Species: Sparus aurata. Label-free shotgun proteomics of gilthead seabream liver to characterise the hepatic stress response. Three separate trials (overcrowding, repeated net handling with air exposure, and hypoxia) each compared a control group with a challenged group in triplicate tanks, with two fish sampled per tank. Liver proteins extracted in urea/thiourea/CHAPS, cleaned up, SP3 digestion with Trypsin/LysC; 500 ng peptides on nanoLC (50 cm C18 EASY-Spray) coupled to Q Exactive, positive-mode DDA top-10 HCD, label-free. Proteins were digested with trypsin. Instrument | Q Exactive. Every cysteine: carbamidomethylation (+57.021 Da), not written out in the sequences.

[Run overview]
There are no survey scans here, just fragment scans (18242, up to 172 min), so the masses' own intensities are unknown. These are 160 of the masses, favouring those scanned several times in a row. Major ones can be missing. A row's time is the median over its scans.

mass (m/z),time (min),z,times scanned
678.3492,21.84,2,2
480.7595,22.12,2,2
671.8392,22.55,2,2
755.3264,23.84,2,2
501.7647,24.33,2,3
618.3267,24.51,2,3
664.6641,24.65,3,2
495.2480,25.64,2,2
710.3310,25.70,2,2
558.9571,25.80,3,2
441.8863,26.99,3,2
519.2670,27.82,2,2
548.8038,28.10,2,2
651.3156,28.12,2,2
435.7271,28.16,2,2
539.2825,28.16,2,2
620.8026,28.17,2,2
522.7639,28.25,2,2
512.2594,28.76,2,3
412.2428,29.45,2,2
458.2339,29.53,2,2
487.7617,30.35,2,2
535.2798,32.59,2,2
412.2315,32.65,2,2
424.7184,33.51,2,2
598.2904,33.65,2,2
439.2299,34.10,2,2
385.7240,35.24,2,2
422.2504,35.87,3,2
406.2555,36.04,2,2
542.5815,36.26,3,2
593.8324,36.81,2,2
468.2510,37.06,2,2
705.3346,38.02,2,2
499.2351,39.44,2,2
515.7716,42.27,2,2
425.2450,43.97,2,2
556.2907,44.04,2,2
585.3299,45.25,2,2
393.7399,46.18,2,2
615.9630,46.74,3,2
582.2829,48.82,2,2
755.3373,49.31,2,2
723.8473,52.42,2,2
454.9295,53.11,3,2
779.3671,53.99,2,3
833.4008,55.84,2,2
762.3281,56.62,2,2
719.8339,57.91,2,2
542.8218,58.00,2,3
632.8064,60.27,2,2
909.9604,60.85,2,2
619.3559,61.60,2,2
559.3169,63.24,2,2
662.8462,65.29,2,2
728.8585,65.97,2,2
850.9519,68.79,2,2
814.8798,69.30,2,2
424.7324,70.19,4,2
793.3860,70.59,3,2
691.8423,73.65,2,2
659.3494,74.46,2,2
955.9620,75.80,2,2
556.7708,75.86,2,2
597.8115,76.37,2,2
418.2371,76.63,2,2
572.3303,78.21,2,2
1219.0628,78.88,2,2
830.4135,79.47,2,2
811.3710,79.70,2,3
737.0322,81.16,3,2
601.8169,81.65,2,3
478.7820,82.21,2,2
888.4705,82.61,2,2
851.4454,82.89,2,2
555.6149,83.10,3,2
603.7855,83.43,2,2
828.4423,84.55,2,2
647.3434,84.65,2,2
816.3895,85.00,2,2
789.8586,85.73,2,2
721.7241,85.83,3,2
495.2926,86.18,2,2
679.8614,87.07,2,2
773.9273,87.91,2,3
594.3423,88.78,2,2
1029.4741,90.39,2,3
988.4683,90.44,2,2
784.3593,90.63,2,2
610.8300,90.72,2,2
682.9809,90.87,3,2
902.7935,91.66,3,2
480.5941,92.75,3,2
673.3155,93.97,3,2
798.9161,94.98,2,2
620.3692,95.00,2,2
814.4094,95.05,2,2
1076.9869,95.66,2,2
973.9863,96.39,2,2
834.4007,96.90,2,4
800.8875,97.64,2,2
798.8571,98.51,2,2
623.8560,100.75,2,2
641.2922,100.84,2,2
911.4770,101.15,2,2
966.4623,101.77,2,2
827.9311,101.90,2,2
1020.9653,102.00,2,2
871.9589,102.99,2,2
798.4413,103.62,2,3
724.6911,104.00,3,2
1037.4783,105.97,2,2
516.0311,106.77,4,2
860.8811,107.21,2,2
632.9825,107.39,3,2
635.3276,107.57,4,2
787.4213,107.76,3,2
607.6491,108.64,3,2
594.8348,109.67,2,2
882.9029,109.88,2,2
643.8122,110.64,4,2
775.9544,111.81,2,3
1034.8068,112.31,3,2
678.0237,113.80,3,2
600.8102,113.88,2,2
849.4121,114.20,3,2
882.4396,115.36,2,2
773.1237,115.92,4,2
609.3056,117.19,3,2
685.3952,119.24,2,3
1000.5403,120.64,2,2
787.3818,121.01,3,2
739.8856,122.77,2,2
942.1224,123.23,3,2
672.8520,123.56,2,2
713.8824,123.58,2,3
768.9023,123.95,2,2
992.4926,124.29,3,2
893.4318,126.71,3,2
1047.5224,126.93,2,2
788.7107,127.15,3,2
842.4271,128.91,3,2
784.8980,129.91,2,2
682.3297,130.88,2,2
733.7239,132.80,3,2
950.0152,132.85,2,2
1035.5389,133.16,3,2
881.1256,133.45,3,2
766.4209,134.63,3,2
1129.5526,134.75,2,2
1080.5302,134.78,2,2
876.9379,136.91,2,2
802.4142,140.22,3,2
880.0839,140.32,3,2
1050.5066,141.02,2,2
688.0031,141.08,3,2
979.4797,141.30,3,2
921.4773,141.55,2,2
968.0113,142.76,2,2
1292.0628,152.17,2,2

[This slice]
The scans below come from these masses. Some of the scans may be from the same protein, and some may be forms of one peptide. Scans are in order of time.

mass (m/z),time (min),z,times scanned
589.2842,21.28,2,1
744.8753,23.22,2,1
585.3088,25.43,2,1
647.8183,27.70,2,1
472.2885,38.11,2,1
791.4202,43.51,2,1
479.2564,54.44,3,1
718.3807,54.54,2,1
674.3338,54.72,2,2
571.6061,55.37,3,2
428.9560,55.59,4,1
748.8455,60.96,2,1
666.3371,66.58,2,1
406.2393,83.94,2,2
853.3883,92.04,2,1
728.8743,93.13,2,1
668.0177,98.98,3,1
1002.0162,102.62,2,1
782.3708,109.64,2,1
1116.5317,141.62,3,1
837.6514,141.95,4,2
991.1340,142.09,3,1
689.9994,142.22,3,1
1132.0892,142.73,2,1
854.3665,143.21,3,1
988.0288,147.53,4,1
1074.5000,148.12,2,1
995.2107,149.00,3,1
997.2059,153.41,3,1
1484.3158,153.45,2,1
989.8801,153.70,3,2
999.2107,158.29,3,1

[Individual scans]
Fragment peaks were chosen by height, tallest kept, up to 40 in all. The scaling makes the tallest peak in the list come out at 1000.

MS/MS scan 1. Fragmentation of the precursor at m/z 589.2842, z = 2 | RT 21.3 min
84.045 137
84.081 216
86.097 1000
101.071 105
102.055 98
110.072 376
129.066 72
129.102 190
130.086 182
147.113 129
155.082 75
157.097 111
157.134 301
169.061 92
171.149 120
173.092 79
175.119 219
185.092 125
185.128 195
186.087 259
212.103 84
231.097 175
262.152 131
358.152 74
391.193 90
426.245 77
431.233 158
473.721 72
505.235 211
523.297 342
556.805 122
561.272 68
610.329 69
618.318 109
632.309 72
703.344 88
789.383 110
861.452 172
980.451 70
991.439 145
Peptide matches:
- LASDGNINSER via the M+2 peak (confidence 90%)
Protein: Spectrin beta chain (SPTBN1, A0A671UE01)
Peak identities:
84.045: imm. E-H2O
86.097: imm. L/I
102.055: imm. E
157.134: a(2)
175.119: y(1)
185.128: b(2)
391.193: y(3)
505.235: y(4)
618.318: y(5)
789.383: y(7)
991.439: y(9)

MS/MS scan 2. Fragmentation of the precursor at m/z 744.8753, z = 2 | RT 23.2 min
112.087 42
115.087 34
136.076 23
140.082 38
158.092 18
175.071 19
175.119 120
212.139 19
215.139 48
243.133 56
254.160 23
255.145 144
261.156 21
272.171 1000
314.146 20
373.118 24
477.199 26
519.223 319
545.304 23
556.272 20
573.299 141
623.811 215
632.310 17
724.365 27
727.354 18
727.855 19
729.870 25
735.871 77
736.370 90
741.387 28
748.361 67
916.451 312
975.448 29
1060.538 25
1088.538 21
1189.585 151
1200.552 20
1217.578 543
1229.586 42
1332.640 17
Peptide matches:
- LESSRPAPSYEPR (confidence 99%)
Protein: Complement C3-like (LOC115582874, A0A671YQN5)
Peak identities:
112.087: imm. R-NH3
136.076: imm. Y
158.092: y(1)-NH3
175.071: SS internal
175.119: y(1)
215.139: a(2)
243.133: b(2)
254.160: y(2)-H2O
255.145: y(2)-NH3
272.171: y(2)
477.199: PSYE internal
545.304: a(5)
556.272: b(5)-NH3
573.299: b(5)
623.811: y(11)^2
724.365: b(7)-NH3
735.871: prec-H2O^2
736.370: prec-H2O^2+i
741.387: b(7)
748.361: y(6)
916.451: y(8)
1060.538: a(10)
1088.538: b(10)
1189.585: a(11)
1200.552: b(11)-NH3
1217.578: b(11)
1229.586: y(11)-NH3

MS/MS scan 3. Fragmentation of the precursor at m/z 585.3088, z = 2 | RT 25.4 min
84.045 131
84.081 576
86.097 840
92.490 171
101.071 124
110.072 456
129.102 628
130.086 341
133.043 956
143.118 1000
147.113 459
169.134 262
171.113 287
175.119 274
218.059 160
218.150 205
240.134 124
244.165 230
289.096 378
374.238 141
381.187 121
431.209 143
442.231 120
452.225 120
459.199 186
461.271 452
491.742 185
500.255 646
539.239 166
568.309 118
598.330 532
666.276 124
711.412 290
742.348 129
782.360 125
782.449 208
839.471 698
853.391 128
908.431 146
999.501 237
Peptide matches:
- GLCGAIHSGVAK (confidence 99%)
Protein: ATP synthase subunit gamma (ATP5F1C, A0A671XV82)
Peak identities:
84.081: imm. K-NH3
86.097: imm. L/I
110.072: imm. H
129.102: y(1)-H2O
130.086: y(1)-NH3
133.043: imm. C(cam)
143.118: a(2)
147.113: y(1)
171.113: b(2)
218.059: CG internal
218.150: y(2)
289.096: CGA internal
374.238: y(4)
381.187: HSGV internal
431.209: a(5)
459.199: b(5)
461.271: y(5)
491.742: y(10)-NH3^2
500.255: y(10)^2
598.330: y(6)
711.412: y(7)
782.449: y(8)
839.471: y(9)
853.391: b(9)
999.501: y(10)

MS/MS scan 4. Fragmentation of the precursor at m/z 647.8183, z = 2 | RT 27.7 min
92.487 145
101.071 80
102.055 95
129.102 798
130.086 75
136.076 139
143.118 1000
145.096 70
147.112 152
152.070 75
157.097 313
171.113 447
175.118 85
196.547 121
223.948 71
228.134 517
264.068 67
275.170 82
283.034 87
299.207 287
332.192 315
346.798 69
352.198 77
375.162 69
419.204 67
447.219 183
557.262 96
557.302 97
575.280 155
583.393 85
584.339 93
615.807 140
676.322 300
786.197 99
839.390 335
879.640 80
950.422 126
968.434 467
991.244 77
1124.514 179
Peptide matches:
- AVGVEYTQDGQK (confidence 99%)
Protein: Choline dehydrogenase (CHDH, A0A671YNX8)
Peak identities:
101.071: imm. Q
102.055: imm. E
129.102: y(1)-H2O
130.086: y(1)-NH3
136.076: imm. Y
143.118: a(2)
147.112: y(1)
157.097: VG internal
171.113: b(2)
228.134: b(3)
275.170: y(2)
332.192: y(3)
447.219: y(4)
557.262: y(5)-H2O
575.280: y(5)
676.322: y(6)
839.390: y(7)
950.422: y(8)-H2O
968.434: y(8)
1124.514: y(10)

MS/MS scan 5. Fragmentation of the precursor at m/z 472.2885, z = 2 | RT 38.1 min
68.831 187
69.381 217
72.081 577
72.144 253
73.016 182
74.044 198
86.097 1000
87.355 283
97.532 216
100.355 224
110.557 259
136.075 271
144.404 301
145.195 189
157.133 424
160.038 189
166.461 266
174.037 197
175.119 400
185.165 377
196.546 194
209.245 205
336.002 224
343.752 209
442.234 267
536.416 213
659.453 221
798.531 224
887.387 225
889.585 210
Peptide matches: none found

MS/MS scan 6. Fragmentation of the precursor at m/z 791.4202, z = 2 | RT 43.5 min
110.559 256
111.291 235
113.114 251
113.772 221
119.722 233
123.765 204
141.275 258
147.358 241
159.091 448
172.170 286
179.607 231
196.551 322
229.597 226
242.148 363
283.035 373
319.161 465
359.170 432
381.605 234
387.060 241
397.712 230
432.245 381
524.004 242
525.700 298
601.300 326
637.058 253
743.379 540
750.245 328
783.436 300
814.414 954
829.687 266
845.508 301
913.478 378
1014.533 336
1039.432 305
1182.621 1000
Peptide matches:
- LAGASPATVAAAGGGASPR (confidence 90%)
Protein: Protein flightless-1 homolog (FLII, A0A671WMV3)
Peak identities:
242.148: b(3)
601.300: y(7)
743.379: y(9)
814.414: y(10)
913.478: y(11)
1014.533: y(12)
1182.621: y(14)

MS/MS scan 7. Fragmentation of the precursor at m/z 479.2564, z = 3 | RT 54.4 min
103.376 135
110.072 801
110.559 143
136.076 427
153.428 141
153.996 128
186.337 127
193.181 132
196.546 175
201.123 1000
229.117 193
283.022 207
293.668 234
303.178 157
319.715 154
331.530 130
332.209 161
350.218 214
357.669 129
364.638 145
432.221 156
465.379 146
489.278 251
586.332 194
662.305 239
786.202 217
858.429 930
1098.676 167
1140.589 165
Peptide matches:
- DLLVHPVTEEGAR (confidence 90%)
Protein: Neutral alpha-glucosidase AB (GANAB, A0A671WPC5)
Peak identities:
110.072: imm. H
201.123: a(2)
229.117: b(2)
303.178: y(3)
350.218: LVH internal
432.221: y(4)
662.305: y(6)
858.429: y(8)

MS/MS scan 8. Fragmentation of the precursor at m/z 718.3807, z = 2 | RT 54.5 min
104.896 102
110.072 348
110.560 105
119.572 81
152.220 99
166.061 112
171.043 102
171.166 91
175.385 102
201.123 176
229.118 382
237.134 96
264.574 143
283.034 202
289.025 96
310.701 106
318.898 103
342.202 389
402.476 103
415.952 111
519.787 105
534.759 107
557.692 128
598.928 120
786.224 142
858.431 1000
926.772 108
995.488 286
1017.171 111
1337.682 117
Peptide matches:
- DLLVHPVTEEGAR (confidence 90%)
Protein: Neutral alpha-glucosidase AB (GANAB, A0A671WPC5)
Peak identities:
110.072: imm. H
201.123: a(2)
229.118: b(2)
237.134: VH internal
342.202: b(3)
858.431: y(8)
995.488: y(9)

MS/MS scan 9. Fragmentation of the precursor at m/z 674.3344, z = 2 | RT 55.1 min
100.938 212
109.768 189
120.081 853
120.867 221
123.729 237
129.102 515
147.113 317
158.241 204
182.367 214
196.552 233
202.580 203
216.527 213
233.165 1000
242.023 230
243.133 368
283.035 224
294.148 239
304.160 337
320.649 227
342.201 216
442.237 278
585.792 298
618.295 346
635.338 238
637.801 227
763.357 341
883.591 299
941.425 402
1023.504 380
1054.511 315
Peptide matches:
- LFDEAHEVIM[+15.9949]K (confidence 90%)
Protein: glutathione transferase (gstt1a, A0A671X715)
Peak identities:
120.081: imm. F
129.102: y(1)-H2O
147.113: y(1)
233.165: a(2)
294.148: y(2)
342.201: EVI internal
635.338: y(5)
941.425: b(8)
1023.504: y(9)-CH4SO
1054.511: b(9)

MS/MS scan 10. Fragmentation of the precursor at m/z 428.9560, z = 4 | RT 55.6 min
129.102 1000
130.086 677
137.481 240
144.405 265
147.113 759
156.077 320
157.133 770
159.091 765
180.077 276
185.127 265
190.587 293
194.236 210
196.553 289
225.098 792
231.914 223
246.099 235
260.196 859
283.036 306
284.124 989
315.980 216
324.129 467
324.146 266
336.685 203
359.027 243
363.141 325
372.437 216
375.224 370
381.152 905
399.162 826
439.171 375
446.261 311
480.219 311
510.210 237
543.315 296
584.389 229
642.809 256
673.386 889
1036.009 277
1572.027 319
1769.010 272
Peptide matches:
- HSSSVADHWYPADLK (confidence 99%)
Protein: glutathione transferase (gstt1a, A0A671X715)
Peak identities:
129.102: y(1)-H2O
130.086: y(1)-NH3
147.113: y(1)
159.091: imm. W
225.098: b(2)
260.196: y(2)
284.124: PAD internal
324.129: ADH internal
375.224: y(3)
381.152: b(4)-H2O
399.162: b(4)
439.171: DHW internal
446.261: y(4)
480.219: b(5)-H2O
510.210: ADHW internal
543.315: y(5)

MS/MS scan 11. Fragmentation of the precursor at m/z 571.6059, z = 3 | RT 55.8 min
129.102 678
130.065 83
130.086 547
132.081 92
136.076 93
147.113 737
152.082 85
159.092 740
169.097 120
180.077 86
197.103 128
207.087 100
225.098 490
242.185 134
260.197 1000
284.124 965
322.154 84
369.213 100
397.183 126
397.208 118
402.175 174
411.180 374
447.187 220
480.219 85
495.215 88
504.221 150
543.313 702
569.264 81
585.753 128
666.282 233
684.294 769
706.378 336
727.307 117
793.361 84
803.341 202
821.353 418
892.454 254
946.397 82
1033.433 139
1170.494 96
The same neutral mass as scan 10, in a different charge state and at about the same time. Recurring here: that scan's b(2), y(1), y(2) and y(5).
Peptide matches:
- HSSSVADHWYPADLK (confidence 99%)
Protein: glutathione transferase (gstt1a, A0A671X715)
Peak identities:
129.102: y(1)-H2O
130.086: y(1)-NH3
136.076: imm. Y
147.113: y(1)
159.092: imm. W
169.097: PA internal
197.103: a(2)
207.087: b(2)-H2O
225.098: b(2)
242.185: y(2)-H2O
260.197: y(2)
284.124: PAD internal
397.208: PADL internal
402.175: b(8)-H2O^2
411.180: b(8)^2
447.187: YPAD internal
480.219: b(5)-H2O
495.215: b(9)-H2O^2
504.221: b(9)^2
543.313: y(5)
569.264: b(6)
585.753: b(10)^2
666.282: b(7)-H2O
684.294: b(7)
706.378: y(6)
727.307: b(13)^2
793.361: a(8)
803.341: b(8)-H2O
821.353: b(8)
892.454: y(7)
1170.494: b(10)

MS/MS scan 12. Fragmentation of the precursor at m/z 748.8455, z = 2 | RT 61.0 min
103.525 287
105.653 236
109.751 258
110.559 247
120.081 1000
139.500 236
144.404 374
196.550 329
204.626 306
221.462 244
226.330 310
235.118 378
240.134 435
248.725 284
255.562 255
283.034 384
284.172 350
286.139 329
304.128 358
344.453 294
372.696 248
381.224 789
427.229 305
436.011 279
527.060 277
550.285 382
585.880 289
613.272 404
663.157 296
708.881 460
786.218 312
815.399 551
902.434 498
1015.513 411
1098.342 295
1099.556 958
Peptide matches:
- SSFCLSN[+0.9840]GVYPHK (confidence 70%)
Protein: Large ribosomal subunit protein eL6 (RPL6, A0A671YLF6), if the peptide is right
Peak identities:
120.081: imm. F
284.172: y(2)
304.128: b(3)-H2O
381.224: y(3)
815.399: y(7)
902.434: y(8)
1015.513: y(9)

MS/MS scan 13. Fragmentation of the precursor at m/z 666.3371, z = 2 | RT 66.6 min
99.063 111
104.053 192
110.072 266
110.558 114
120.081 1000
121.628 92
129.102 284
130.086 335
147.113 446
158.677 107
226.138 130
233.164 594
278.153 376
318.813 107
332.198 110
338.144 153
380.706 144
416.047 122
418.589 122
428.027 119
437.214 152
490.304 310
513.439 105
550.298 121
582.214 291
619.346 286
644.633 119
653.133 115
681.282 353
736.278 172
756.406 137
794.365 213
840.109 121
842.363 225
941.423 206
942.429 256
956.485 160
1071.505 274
Against scan 9, the neutral mass is about 15.99 Da lighter. The peaks in common include that scan's b(8) and y(1). Moved by the same mass: scan 9's y(2) to 278.153, y(5) to 619.346.
Peptide matches:
- LFDEAHEVIMK (confidence 99%)
Protein: glutathione transferase (gstt1a, A0A671X715)
Peak identities:
104.053: imm. M
110.072: imm. H
120.081: imm. F
129.102: y(1)-H2O
130.086: y(1)-NH3
147.113: y(1)
233.164: a(2)
278.153: y(2)
338.144: EAH internal
437.214: AHEV internal
490.304: y(4)
619.346: y(5)
756.406: y(6)
842.363: b(7)
941.423: b(8)
956.485: y(8)
1071.505: y(9)

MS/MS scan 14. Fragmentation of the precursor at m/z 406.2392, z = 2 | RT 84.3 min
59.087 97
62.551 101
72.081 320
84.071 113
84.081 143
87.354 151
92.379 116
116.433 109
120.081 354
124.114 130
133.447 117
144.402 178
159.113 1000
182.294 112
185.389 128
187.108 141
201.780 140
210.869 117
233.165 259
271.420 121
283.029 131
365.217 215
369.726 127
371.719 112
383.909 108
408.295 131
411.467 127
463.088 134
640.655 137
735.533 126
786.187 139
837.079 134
Peptide matches:
- SVFLFAK (confidence 70%)
Protein: glutathione transferase (gstt1a, A0A671X715), if the peptide is right
Peak identities:
72.081: imm. V
84.081: imm. K-NH3
120.081: imm. F
159.113: a(2)
187.108: b(2)
365.217: y(3)

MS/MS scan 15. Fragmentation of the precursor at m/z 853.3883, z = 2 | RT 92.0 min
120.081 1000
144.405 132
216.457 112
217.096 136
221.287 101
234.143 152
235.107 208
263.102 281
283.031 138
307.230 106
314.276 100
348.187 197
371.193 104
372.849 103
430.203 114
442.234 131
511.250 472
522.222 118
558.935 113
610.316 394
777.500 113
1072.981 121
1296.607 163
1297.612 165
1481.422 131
Peptide matches:
- FDFGGDENTIVYNSK (confidence 90%)
Protein: Galectin (lgals2b, A0A671U9X9)
Peak identities:
120.081: imm. F
234.143: y(2)
235.107: a(2)
263.102: b(2)
348.187: y(3)
511.250: y(4)
610.316: y(5)
1296.607: y(12)
1297.612: y(12)+i

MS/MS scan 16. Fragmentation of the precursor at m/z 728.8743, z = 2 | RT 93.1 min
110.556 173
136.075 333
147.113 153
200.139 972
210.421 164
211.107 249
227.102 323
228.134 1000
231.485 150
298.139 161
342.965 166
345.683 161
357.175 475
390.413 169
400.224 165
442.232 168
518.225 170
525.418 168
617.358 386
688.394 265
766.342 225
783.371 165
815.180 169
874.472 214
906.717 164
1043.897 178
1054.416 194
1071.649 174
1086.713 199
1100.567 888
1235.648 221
Peptide matches:
- NLEPEWAAAASAVK (confidence 90%)
Protein: Protein disulfide-isomerase A6 (PDIA6, A0A671WDS1)
Peak identities:
147.113: y(1)
200.139: a(2)
211.107: b(2)-NH3
227.102: EP internal
228.134: b(2)
357.175: b(3)
617.358: y(7)
688.394: y(8)
874.472: y(9)
1100.567: y(11)

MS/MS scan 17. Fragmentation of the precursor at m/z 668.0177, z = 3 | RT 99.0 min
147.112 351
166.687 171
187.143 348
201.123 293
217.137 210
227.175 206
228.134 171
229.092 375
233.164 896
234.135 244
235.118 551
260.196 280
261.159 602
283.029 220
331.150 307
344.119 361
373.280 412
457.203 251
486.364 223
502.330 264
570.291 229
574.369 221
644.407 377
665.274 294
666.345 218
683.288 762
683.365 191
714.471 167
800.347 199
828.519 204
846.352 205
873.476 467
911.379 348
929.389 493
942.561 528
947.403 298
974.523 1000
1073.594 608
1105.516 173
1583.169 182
Peptide matches:
- HPNYNGYTINNDILLIK (confidence 99%)
Protein: chymotrypsin (CTRB2, A0A671VC77)
Peak identities:
147.112: y(1)
187.143: y(3)^2
235.118: b(2)
260.196: y(2)
331.150: b(3)-H2O
344.119: NND internal
373.280: y(3)
457.203: INND internal
486.364: y(4)
665.274: b(6)-H2O
683.288: b(6)
714.471: y(6)
828.519: y(7)
846.352: b(7)
929.389: b(8)-H2O
942.561: y(8)
947.403: b(8)

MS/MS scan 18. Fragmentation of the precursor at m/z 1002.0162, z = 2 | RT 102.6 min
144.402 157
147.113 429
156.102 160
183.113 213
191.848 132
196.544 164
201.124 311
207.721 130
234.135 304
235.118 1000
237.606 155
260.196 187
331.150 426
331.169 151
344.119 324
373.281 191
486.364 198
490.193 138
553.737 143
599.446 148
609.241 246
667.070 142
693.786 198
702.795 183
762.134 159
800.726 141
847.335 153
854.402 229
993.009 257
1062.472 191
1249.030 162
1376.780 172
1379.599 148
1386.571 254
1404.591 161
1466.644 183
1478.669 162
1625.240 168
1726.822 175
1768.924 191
Relative to scan 17, this peptide measures about 0.99 Da heavier. Recurring here: that scan's b(2), y(1), y(2), y(3) and y(4). Moved by the same mass: scan 17's b(7) to 847.335.
Peptide matches:
- HPNYN[+0.9840]GYTINNDILLIK (confidence 95%)
Protein: chymotrypsin (CTRB2, A0A671VC77)
Peak identities:
147.113: y(1)
235.118: b(2)
260.196: y(2)
331.150: b(3)-H2O
344.119: NND internal
373.281: y(3)
486.364: y(4)
490.193: PNYN[+0.9840] internal
599.446: y(5)
609.241: b(5)-H2O
693.786: b(12)-H2O^2
702.795: b(12)^2
847.335: b(7)
993.009: prec-H2O^2
1376.780: y(12)
1386.571: b(12)-H2O
1404.591: b(12)
1726.822: b(15)-NH3
1768.924: y(15)

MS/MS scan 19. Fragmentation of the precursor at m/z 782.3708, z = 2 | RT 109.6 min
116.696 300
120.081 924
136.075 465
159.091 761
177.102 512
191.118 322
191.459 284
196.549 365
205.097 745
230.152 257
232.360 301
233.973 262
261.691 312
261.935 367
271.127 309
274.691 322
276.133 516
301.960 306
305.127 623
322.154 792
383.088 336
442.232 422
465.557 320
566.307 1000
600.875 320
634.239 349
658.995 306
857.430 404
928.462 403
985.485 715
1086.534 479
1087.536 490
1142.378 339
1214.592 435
Peptide matches:
- WYQTGAYQPFFR (confidence 99%)
Protein: Neutral alpha-glucosidase AB (GANAB, A0A671WPC5)
Peak identities:
120.081: imm. F
136.075: imm. Y
159.091: imm. W
322.154: a(2)
566.307: y(4)
857.430: y(6)
928.462: y(7)
985.485: y(8)
1086.534: y(9)
1087.536: y(9)+i
1214.592: y(10)

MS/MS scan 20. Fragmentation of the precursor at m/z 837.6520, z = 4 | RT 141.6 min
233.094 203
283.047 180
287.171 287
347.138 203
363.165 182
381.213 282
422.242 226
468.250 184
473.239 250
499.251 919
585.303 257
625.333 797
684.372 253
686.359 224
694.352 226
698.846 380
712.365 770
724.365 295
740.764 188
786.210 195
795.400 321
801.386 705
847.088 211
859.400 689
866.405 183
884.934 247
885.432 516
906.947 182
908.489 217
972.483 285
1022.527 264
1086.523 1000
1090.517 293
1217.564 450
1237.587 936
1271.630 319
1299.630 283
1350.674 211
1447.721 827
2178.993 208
Peptide matches:
- TGKPDPGEVFRDPPFQFNTMNLM[+15.9949]SPFSFK (confidence 90%)
Protein: 3-hydroxyanthranilate 3,4-dioxygenase (HAAO, A0A671V7P0)
Peak identities:
233.094: TM internal
287.171: b(3)
347.138: NTM internal
363.165: FNT internal
381.213: y(3)
499.251: b(5)
625.333: y(5)
686.359: PGEVFR internal
694.352: y(6)-H2O
698.846: b(13)^2
712.365: y(6)
795.400: y(7)-CH4SO
859.400: y(7)
884.934: b(16)^2
885.432: b(16)^2+i
908.489: y(8)-CH4SO
972.483: y(8)
1022.527: y(9)-CH4SO
1086.523: y(9)
1217.564: y(10)
1271.630: a(12)
1299.630: b(12)

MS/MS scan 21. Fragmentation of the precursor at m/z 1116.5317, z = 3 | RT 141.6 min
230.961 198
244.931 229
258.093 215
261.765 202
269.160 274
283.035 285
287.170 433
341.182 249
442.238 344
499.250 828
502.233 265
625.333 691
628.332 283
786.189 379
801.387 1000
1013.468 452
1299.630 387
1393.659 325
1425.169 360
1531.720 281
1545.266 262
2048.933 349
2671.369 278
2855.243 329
Peptide matches:
- TGKPDPGEVFRDPPFQFNTMNLM[+15.9949]SPFSFK (confidence 30%)
- TGKPDPGEVFRDPPFQFNTM[+15.9949]NLMSPFSFK (confidence 30%)
Protein: 3-hydroxyanthranilate 3,4-dioxygenase (HAAO, A0A671V7P0), if the peptide is right
Peak identities for the first candidate:
269.160: b(3)-H2O
287.170: b(3)
341.182: KPD internal
499.250: b(5)
625.333: y(5)
1299.630: b(12)
1425.169: y(24)^2

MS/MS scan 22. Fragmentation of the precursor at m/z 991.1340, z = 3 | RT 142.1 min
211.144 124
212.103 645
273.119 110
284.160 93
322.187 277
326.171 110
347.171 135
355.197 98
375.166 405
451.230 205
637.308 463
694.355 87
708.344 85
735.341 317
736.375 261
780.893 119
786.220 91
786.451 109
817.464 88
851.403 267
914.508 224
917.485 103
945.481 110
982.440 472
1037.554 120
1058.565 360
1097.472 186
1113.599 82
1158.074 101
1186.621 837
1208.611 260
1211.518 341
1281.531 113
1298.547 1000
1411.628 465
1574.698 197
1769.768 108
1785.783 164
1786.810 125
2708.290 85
Peptide matches:
- SANPLDHPILQPNYLSNDMDVWEFR (confidence 90%)
Protein: Choline dehydrogenase (CHDH, A0A671YNX8)
Peak identities:
211.144: PL internal
212.103: NP internal
273.119: b(3)
322.187: y(2)
326.171: PLD internal
375.166: PNY internal
451.230: y(3)
637.308: y(4)
735.341: b(7)
736.375: y(5)
780.893: b(14)^2
851.403: y(6)
917.485: a(9)
945.481: b(9)
982.440: y(7)
1058.565: b(10)
1097.472: y(8)
1186.621: b(11)
1211.518: y(9)
1298.547: y(10)
1411.628: y(11)
1574.698: y(12)
1785.783: y(14)

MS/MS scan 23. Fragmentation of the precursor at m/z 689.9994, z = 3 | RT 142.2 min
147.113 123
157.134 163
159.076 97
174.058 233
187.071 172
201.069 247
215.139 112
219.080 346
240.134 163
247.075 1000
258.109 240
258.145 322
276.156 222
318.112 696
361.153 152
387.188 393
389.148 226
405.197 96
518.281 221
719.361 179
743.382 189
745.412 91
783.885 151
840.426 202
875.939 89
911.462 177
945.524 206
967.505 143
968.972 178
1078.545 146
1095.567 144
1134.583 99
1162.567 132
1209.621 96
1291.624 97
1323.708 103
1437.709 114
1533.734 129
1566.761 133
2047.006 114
Peptide matches: unassigned

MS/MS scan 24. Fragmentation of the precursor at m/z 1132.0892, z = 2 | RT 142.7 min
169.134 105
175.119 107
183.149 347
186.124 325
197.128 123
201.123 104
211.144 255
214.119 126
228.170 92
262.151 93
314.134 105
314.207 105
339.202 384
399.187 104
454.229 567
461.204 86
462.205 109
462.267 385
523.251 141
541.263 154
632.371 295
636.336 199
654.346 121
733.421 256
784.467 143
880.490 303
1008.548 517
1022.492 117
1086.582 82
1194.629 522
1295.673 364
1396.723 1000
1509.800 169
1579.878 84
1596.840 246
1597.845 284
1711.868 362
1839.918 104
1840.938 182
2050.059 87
Peptide matches:
- NVPLQDSITTWQFTGISLSR (confidence 99%)
Protein: Complement C3-like (LOC115582874, A0A671YQN5)
Peak identities:
169.134: VP-CO internal
175.119: y(1)
183.149: PL-CO internal
186.124: a(2)
197.128: VP internal
201.123: SI internal
211.144: PL internal
214.119: b(2)
262.151: y(2)
314.207: ISL internal
339.202: PLQ internal
454.229: PLQD internal
462.267: y(4)
541.263: PLQDS internal
632.371: y(6)
654.346: PLQDSI internal
733.421: y(7)
880.490: y(8)
1008.548: y(9)
1194.629: y(10)
1295.673: y(11)
1396.723: y(12)
1509.800: y(13)
1596.840: y(14)
1597.845: y(14)+i
1711.868: y(15)
1839.918: y(16)
2050.059: y(18)

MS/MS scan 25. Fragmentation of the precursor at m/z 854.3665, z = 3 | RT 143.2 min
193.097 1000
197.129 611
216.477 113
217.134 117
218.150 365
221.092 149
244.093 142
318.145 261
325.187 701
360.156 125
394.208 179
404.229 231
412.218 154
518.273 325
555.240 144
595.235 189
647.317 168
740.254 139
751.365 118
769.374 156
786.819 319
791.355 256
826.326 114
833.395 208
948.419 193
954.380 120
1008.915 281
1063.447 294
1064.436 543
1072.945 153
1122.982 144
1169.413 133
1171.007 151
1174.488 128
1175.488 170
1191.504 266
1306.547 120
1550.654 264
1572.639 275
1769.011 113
Peptide matches:
- GYPVQSIEDPFDQDDWENWAK and a sodium ion in place of a proton (+21.982 Da), position not fixed by the fragments (confidence 90%)
Protein: Beta-enolase (ENO3, A0A671TWN1)
Peak identities:
193.097: a(2)
197.129: PV internal
218.150: y(2)
221.092: b(2)
244.093: DQ internal
318.145: b(3)
325.187: PVQ internal
360.156: DPF internal
404.229: y(3)
412.218: PVQS internal
518.273: y(4)
647.317: y(5)
833.395: y(6)
948.419: y(7)
1008.915: y(16)^2
1063.447: y(8)
1064.436: y(17)-NH3^2
1072.945: y(17)^2
1171.007: y(19)^2
1174.488: y(9)-NH3
1175.488: y(9)-NH3+i
1191.504: y(9)
1306.547: y(10)
1550.654: y(12)

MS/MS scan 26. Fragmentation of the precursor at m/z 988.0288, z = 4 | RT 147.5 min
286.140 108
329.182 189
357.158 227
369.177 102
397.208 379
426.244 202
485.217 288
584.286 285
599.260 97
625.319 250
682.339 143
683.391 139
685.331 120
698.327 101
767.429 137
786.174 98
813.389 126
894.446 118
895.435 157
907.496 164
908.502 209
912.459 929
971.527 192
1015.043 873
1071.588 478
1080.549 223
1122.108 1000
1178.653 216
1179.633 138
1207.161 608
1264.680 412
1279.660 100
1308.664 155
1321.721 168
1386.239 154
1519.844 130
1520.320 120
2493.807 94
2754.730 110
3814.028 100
Peptide matches:
- TLNPMQQVPAVEIDGITLSQSLAVIQYINETRPGPR (confidence 90%)
Protein: Maleylacetoacetate isomerase (GSTZ1, A0A671U8C5)
Peak identities:
286.140: IDG internal
329.182: b(3)
357.158: PMQ internal
397.208: PAVE internal
426.244: y(4)
485.217: PMQQ internal
584.286: PMQQV internal
625.319: PAVEID internal
683.391: y(6)
685.331: b(6)
813.389: b(7)
894.446: b(8)-H2O
895.435: b(8)-NH3
907.496: y(16)^2
912.459: b(8)
971.527: y(17)^2
1015.043: y(18)^2
1071.588: y(19)^2
1080.549: b(10)
1122.108: y(20)^2
1178.653: y(21)^2
1207.161: y(22)^2
1264.680: y(23)^2
1308.664: b(12)

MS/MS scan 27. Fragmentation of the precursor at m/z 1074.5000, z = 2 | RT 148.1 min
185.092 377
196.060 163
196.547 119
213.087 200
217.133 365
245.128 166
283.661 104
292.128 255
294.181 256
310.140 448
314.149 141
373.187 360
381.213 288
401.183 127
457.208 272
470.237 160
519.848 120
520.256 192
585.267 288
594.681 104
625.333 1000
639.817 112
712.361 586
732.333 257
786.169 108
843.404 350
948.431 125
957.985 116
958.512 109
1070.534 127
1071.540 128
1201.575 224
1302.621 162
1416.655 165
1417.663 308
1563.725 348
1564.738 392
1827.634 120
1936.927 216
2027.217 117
Compared with scan 20, this peptide measures about 1199.59 Da lighter. Shared peaks include that scan's y(3), y(5) and y(6).
Peptide matches:
- DPPFQFNTMNLMSPFSFK (confidence 99%)
Protein: 3-hydroxyanthranilate 3,4-dioxygenase (HAAO, A0A671V7P0)
Peak identities:
185.092: a(2)
213.087: b(2)
217.133: PF-CO internal
245.128: PF internal
292.128: b(3)-H2O
294.181: y(2)
310.140: b(3)
373.187: PFQ internal
381.213: y(3)
457.208: b(4)
470.237: PPFQ internal
520.256: PFQF internal
585.267: b(5)
625.333: y(5)
712.361: y(6)
732.333: b(6)
843.404: y(7)
1070.534: y(9)
1071.540: y(9)+i
1201.575: y(10)
1302.621: y(11)
1416.655: y(12)
1563.725: y(13)
1564.738: y(13)+i

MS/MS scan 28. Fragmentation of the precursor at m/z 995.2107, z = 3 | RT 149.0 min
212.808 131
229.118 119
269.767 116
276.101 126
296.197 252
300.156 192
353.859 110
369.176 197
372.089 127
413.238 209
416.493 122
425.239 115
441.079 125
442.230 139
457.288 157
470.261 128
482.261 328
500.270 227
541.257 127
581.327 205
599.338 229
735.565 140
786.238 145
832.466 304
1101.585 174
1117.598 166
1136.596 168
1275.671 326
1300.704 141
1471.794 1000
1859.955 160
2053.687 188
Peptide matches:
- ISLADLVAIVEIM[+15.9949]QPVGTGLDVFEGRPK (confidence 90%)
Protein: glutathione transferase (gstt1a, A0A671X715)
Peak identities:
229.118: DL internal
276.101: M[+15.9949]Q internal
296.197: b(3)-H2O
300.156: LAD internal
413.238: LADL internal
457.288: y(4)
482.261: b(5)-H2O
500.270: b(5)
832.466: y(7)
1117.598: y(10)
1136.596: y(21)^2
1275.671: y(12)
1471.794: y(14)
1859.955: y(17)

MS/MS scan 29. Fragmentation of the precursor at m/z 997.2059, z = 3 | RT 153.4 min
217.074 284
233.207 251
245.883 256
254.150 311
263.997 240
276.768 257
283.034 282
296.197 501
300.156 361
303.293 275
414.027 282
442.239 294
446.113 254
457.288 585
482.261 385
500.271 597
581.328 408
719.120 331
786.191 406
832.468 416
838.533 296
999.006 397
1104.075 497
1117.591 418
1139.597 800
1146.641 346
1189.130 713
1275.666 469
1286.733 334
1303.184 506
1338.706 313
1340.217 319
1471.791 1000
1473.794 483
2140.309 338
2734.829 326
Peptide matches:
- ISLADLVAIVEIMQPVGTGLDVFEGRPK + a sodium ion in place of a proton (+21.982 Da) (site open) (confidence 40%)
Protein: glutathione transferase (gstt1a, A0A671X715), if the peptide is right
Peak identities:
254.150: PVG internal
296.197: b(3)-H2O
300.156: LAD internal
457.288: y(4)
482.261: b(5)-H2O
500.271: b(5)
832.468: y(7)
1104.075: y(20)^2
1117.591: y(10)
1139.597: y(21)^2
1146.641: b(11)
1189.130: y(22)^2
1275.666: y(12)
1303.184: y(24)^2
1338.706: y(25)^2
1471.791: y(14)

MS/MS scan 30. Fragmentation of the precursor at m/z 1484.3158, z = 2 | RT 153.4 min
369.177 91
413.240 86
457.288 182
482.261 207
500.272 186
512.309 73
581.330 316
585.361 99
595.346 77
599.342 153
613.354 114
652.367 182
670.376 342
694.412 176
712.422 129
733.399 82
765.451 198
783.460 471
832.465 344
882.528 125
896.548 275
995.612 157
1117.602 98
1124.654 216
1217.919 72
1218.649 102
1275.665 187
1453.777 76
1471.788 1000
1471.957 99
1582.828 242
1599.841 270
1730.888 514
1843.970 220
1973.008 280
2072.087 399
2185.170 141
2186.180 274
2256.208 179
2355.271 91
Relative to scan 28, the neutral mass is about 15.99 Da lighter. Recurring here: scan 28's b(5), y(4), y(7), y(10), y(12) and y(14). Moved by the same mass: scan 28's y(17) to 1843.970.
Peptide matches:
- ISLADLVAIVEIMQPVGTGLDVFEGRPK (confidence 99%)
Protein: glutathione transferase (gstt1a, A0A671X715)
Peak identities:
413.240: LADL internal
457.288: y(4)
482.261: b(5)-H2O
500.272: b(5)
585.361: a(6)
595.346: b(6)-H2O
613.354: b(6)
694.412: b(7)-H2O
712.422: b(7)
733.399: y(6)
765.451: b(8)-H2O
783.460: b(8)
832.465: y(7)
896.548: b(9)
995.612: b(10)
1117.602: y(10)
1124.654: b(11)
1218.649: y(11)
1275.665: y(12)
1453.777: y(14)-H2O
1471.788: y(14)
1582.828: y(15)-NH3
1599.841: y(15)
1730.888: y(16)
1843.970: y(17)
1973.008: y(18)
2072.087: y(19)
2185.170: y(20)
2186.180: y(20)+i
2256.208: y(21)
2355.271: y(22)

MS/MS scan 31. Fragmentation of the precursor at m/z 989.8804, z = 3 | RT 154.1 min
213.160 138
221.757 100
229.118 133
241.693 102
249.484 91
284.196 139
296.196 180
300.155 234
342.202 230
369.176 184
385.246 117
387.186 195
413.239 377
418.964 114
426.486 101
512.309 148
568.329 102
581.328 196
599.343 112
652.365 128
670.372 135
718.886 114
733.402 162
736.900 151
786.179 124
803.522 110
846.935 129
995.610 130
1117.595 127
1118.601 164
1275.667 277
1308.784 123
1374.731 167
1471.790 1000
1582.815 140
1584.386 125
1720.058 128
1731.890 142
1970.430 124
Same neutral mass as scan 30, at another charge. Shared peaks include scan 30's b(10), y(6), y(10), y(12) and y(14).
Peptide matches:
- ISLADLVAIVEIMQPVGTGLDVFEGRPK (confidence 90%)
Protein: glutathione transferase (gstt1a, A0A671X715)
Peak identities:
284.196: LVA internal
296.196: b(3)-H2O
300.155: LAD internal
342.202: IVE internal
385.246: b(4)
387.186: SLAD internal
413.239: LADL internal
568.329: y(5)-H2O
733.402: y(6)
995.610: b(10)
1117.595: y(10)
1118.601: y(10)+i
1275.667: y(12)
1374.731: y(13)
1471.790: y(14)
1582.815: y(15)-NH3

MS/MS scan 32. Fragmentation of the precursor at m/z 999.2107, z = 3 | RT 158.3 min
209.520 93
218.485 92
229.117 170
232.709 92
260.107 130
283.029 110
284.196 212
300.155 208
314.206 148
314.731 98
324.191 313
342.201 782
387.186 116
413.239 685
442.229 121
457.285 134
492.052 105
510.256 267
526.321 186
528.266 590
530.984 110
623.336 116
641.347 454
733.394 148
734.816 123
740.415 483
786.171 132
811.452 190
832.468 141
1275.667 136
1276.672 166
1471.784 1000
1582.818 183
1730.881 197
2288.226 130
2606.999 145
Peptide matches:
- [+27.9949]-ISLADLVAIVEIMQPVGTGLDVFEGRPK (confidence 40%)
Protein: glutathione transferase (gstt1a, A0A671X715), if the peptide is right
Peak identities:
229.117: b(2)
260.107: MQ internal
284.196: LVA internal
300.155: LAD internal
314.206: a(3)
324.191: b(3)-H2O
342.201: b(3)
387.186: SLAD internal
413.239: b(4)
457.285: y(4)
510.256: b(5)-H2O
528.266: b(5)
623.336: b(6)-H2O
641.347: b(6)
733.394: y(6)
740.415: b(7)
811.452: b(8)
832.468: y(7)
1275.667: y(12)
1276.672: y(12)+i
1471.784: y(14)
1582.818: y(15)-NH3
1730.881: y(16)

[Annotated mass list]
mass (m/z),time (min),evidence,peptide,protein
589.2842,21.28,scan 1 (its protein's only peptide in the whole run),LASDGNINSER via the M+2 peak,SPTBN1 (rests on one peptide)
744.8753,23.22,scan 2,LESSRPAPSYEPR,Complement C3-like (A0A671YQN5)
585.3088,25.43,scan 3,GLCGAIHSGVAK,ATP5F1C
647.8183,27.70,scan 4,AVGVEYTQDGQK,CHDH
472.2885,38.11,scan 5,unknown,-
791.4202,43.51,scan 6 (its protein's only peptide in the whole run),LAGASPATVAAAGGGASPR,FLII (rests on one peptide)
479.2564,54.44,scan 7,DLLVHPVTEEGAR,GANAB
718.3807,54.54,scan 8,DLLVHPVTEEGAR,GANAB
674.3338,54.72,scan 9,LFDEAHEVIM[+15.9949]K,gstt1a
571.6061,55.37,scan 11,HSSSVADHWYPADLK,gstt1a
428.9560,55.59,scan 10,HSSSVADHWYPADLK,gstt1a
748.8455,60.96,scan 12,SSFCLSN[+0.9840]GVYPHK (uncertain),"RPL6, if the peptide is right"
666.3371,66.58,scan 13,LFDEAHEVIMK,gstt1a
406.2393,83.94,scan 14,SVFLFAK (uncertain),"gstt1a, if the peptide is right"
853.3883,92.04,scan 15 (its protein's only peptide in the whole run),FDFGGDENTIVYNSK,lgals2b (rests on one peptide)
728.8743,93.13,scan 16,NLEPEWAAAASAVK,PDIA6
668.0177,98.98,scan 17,HPNYNGYTINNDILLIK,CTRB2
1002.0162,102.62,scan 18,HPNYN[+0.9840]GYTINNDILLIK,CTRB2
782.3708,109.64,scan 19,WYQTGAYQPFFR,GANAB
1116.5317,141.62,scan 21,TGKPDPGEVFRDPPFQFNTMNLM[+15.9949]SPFSFK (only a guess),"HAAO, if the peptide is right"
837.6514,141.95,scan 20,TGKPDPGEVFRDPPFQFNTMNLM[+15.9949]SPFSFK,HAAO
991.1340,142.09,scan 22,SANPLDHPILQPNYLSNDMDVWEFR,CHDH
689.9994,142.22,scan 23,unknown,-
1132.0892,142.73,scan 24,NVPLQDSITTWQFTGISLSR,Complement C3-like (A0A671YQN5)
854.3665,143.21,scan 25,GYPVQSIEDPFDQDDWENWAK with a sodium ion in place of a proton (+21.982 Da) (unlocalised),ENO3
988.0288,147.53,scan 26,TLNPMQQVPAVEIDGITLSQSLAVIQYINETRPGPR,GSTZ1
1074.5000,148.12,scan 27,DPPFQFNTMNLMSPFSFK,HAAO
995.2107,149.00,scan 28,ISLADLVAIVEIM[+15.9949]QPVGTGLDVFEGRPK,gstt1a
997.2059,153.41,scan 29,"ISLADLVAIVEIMQPVGTGLDVFEGRPK and a sodium ion in place of a proton (+21.982 Da), position not fixed by the fragments (only a guess)","gstt1a, if the peptide is right"
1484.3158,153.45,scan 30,ISLADLVAIVEIMQPVGTGLDVFEGRPK,gstt1a
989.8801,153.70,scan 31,ISLADLVAIVEIMQPVGTGLDVFEGRPK,gstt1a
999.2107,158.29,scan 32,[+27.9949]-ISLADLVAIVEIMQPVGTGLDVFEGRPK (only a guess),"gstt1a, if the peptide is right"

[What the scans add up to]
- Scans 2 and 24: 2 peptides of Complement C3-like (LOC115582874, A0A671YQN5). These scans cover residues 558-570 and 790-809 of its 1660 residues.
- Scans 4 and 22: 2 peptides of Choline dehydrogenase (CHDH, A0A671YNX8). These scans cover residues 360-371 and 527-551 of its 682 residues.
- Scans 7, 8 and 19: 2 peptides of Neutral alpha-glucosidase AB (GANAB, A0A671WPC5). These scans cover residues 671-682 and 759-771 of its 951 residues.
- Scans 9, 10, 11, 13, 28, 30 and 31: 3 peptides of glutathione transferase (gstt1a, A0A671X715). These scans cover residues 116-130, 203-230 and 246-256 of its 282 residues. Scans 14, 29 and 32 may belong here too.
- Scans 20 and 27: 2 peptides of 3-hydroxyanthranilate 3,4-dioxygenase (HAAO, A0A671V7P0). These scans cover residues 159-187 of its 287 residues. Scan 21 may belong here too.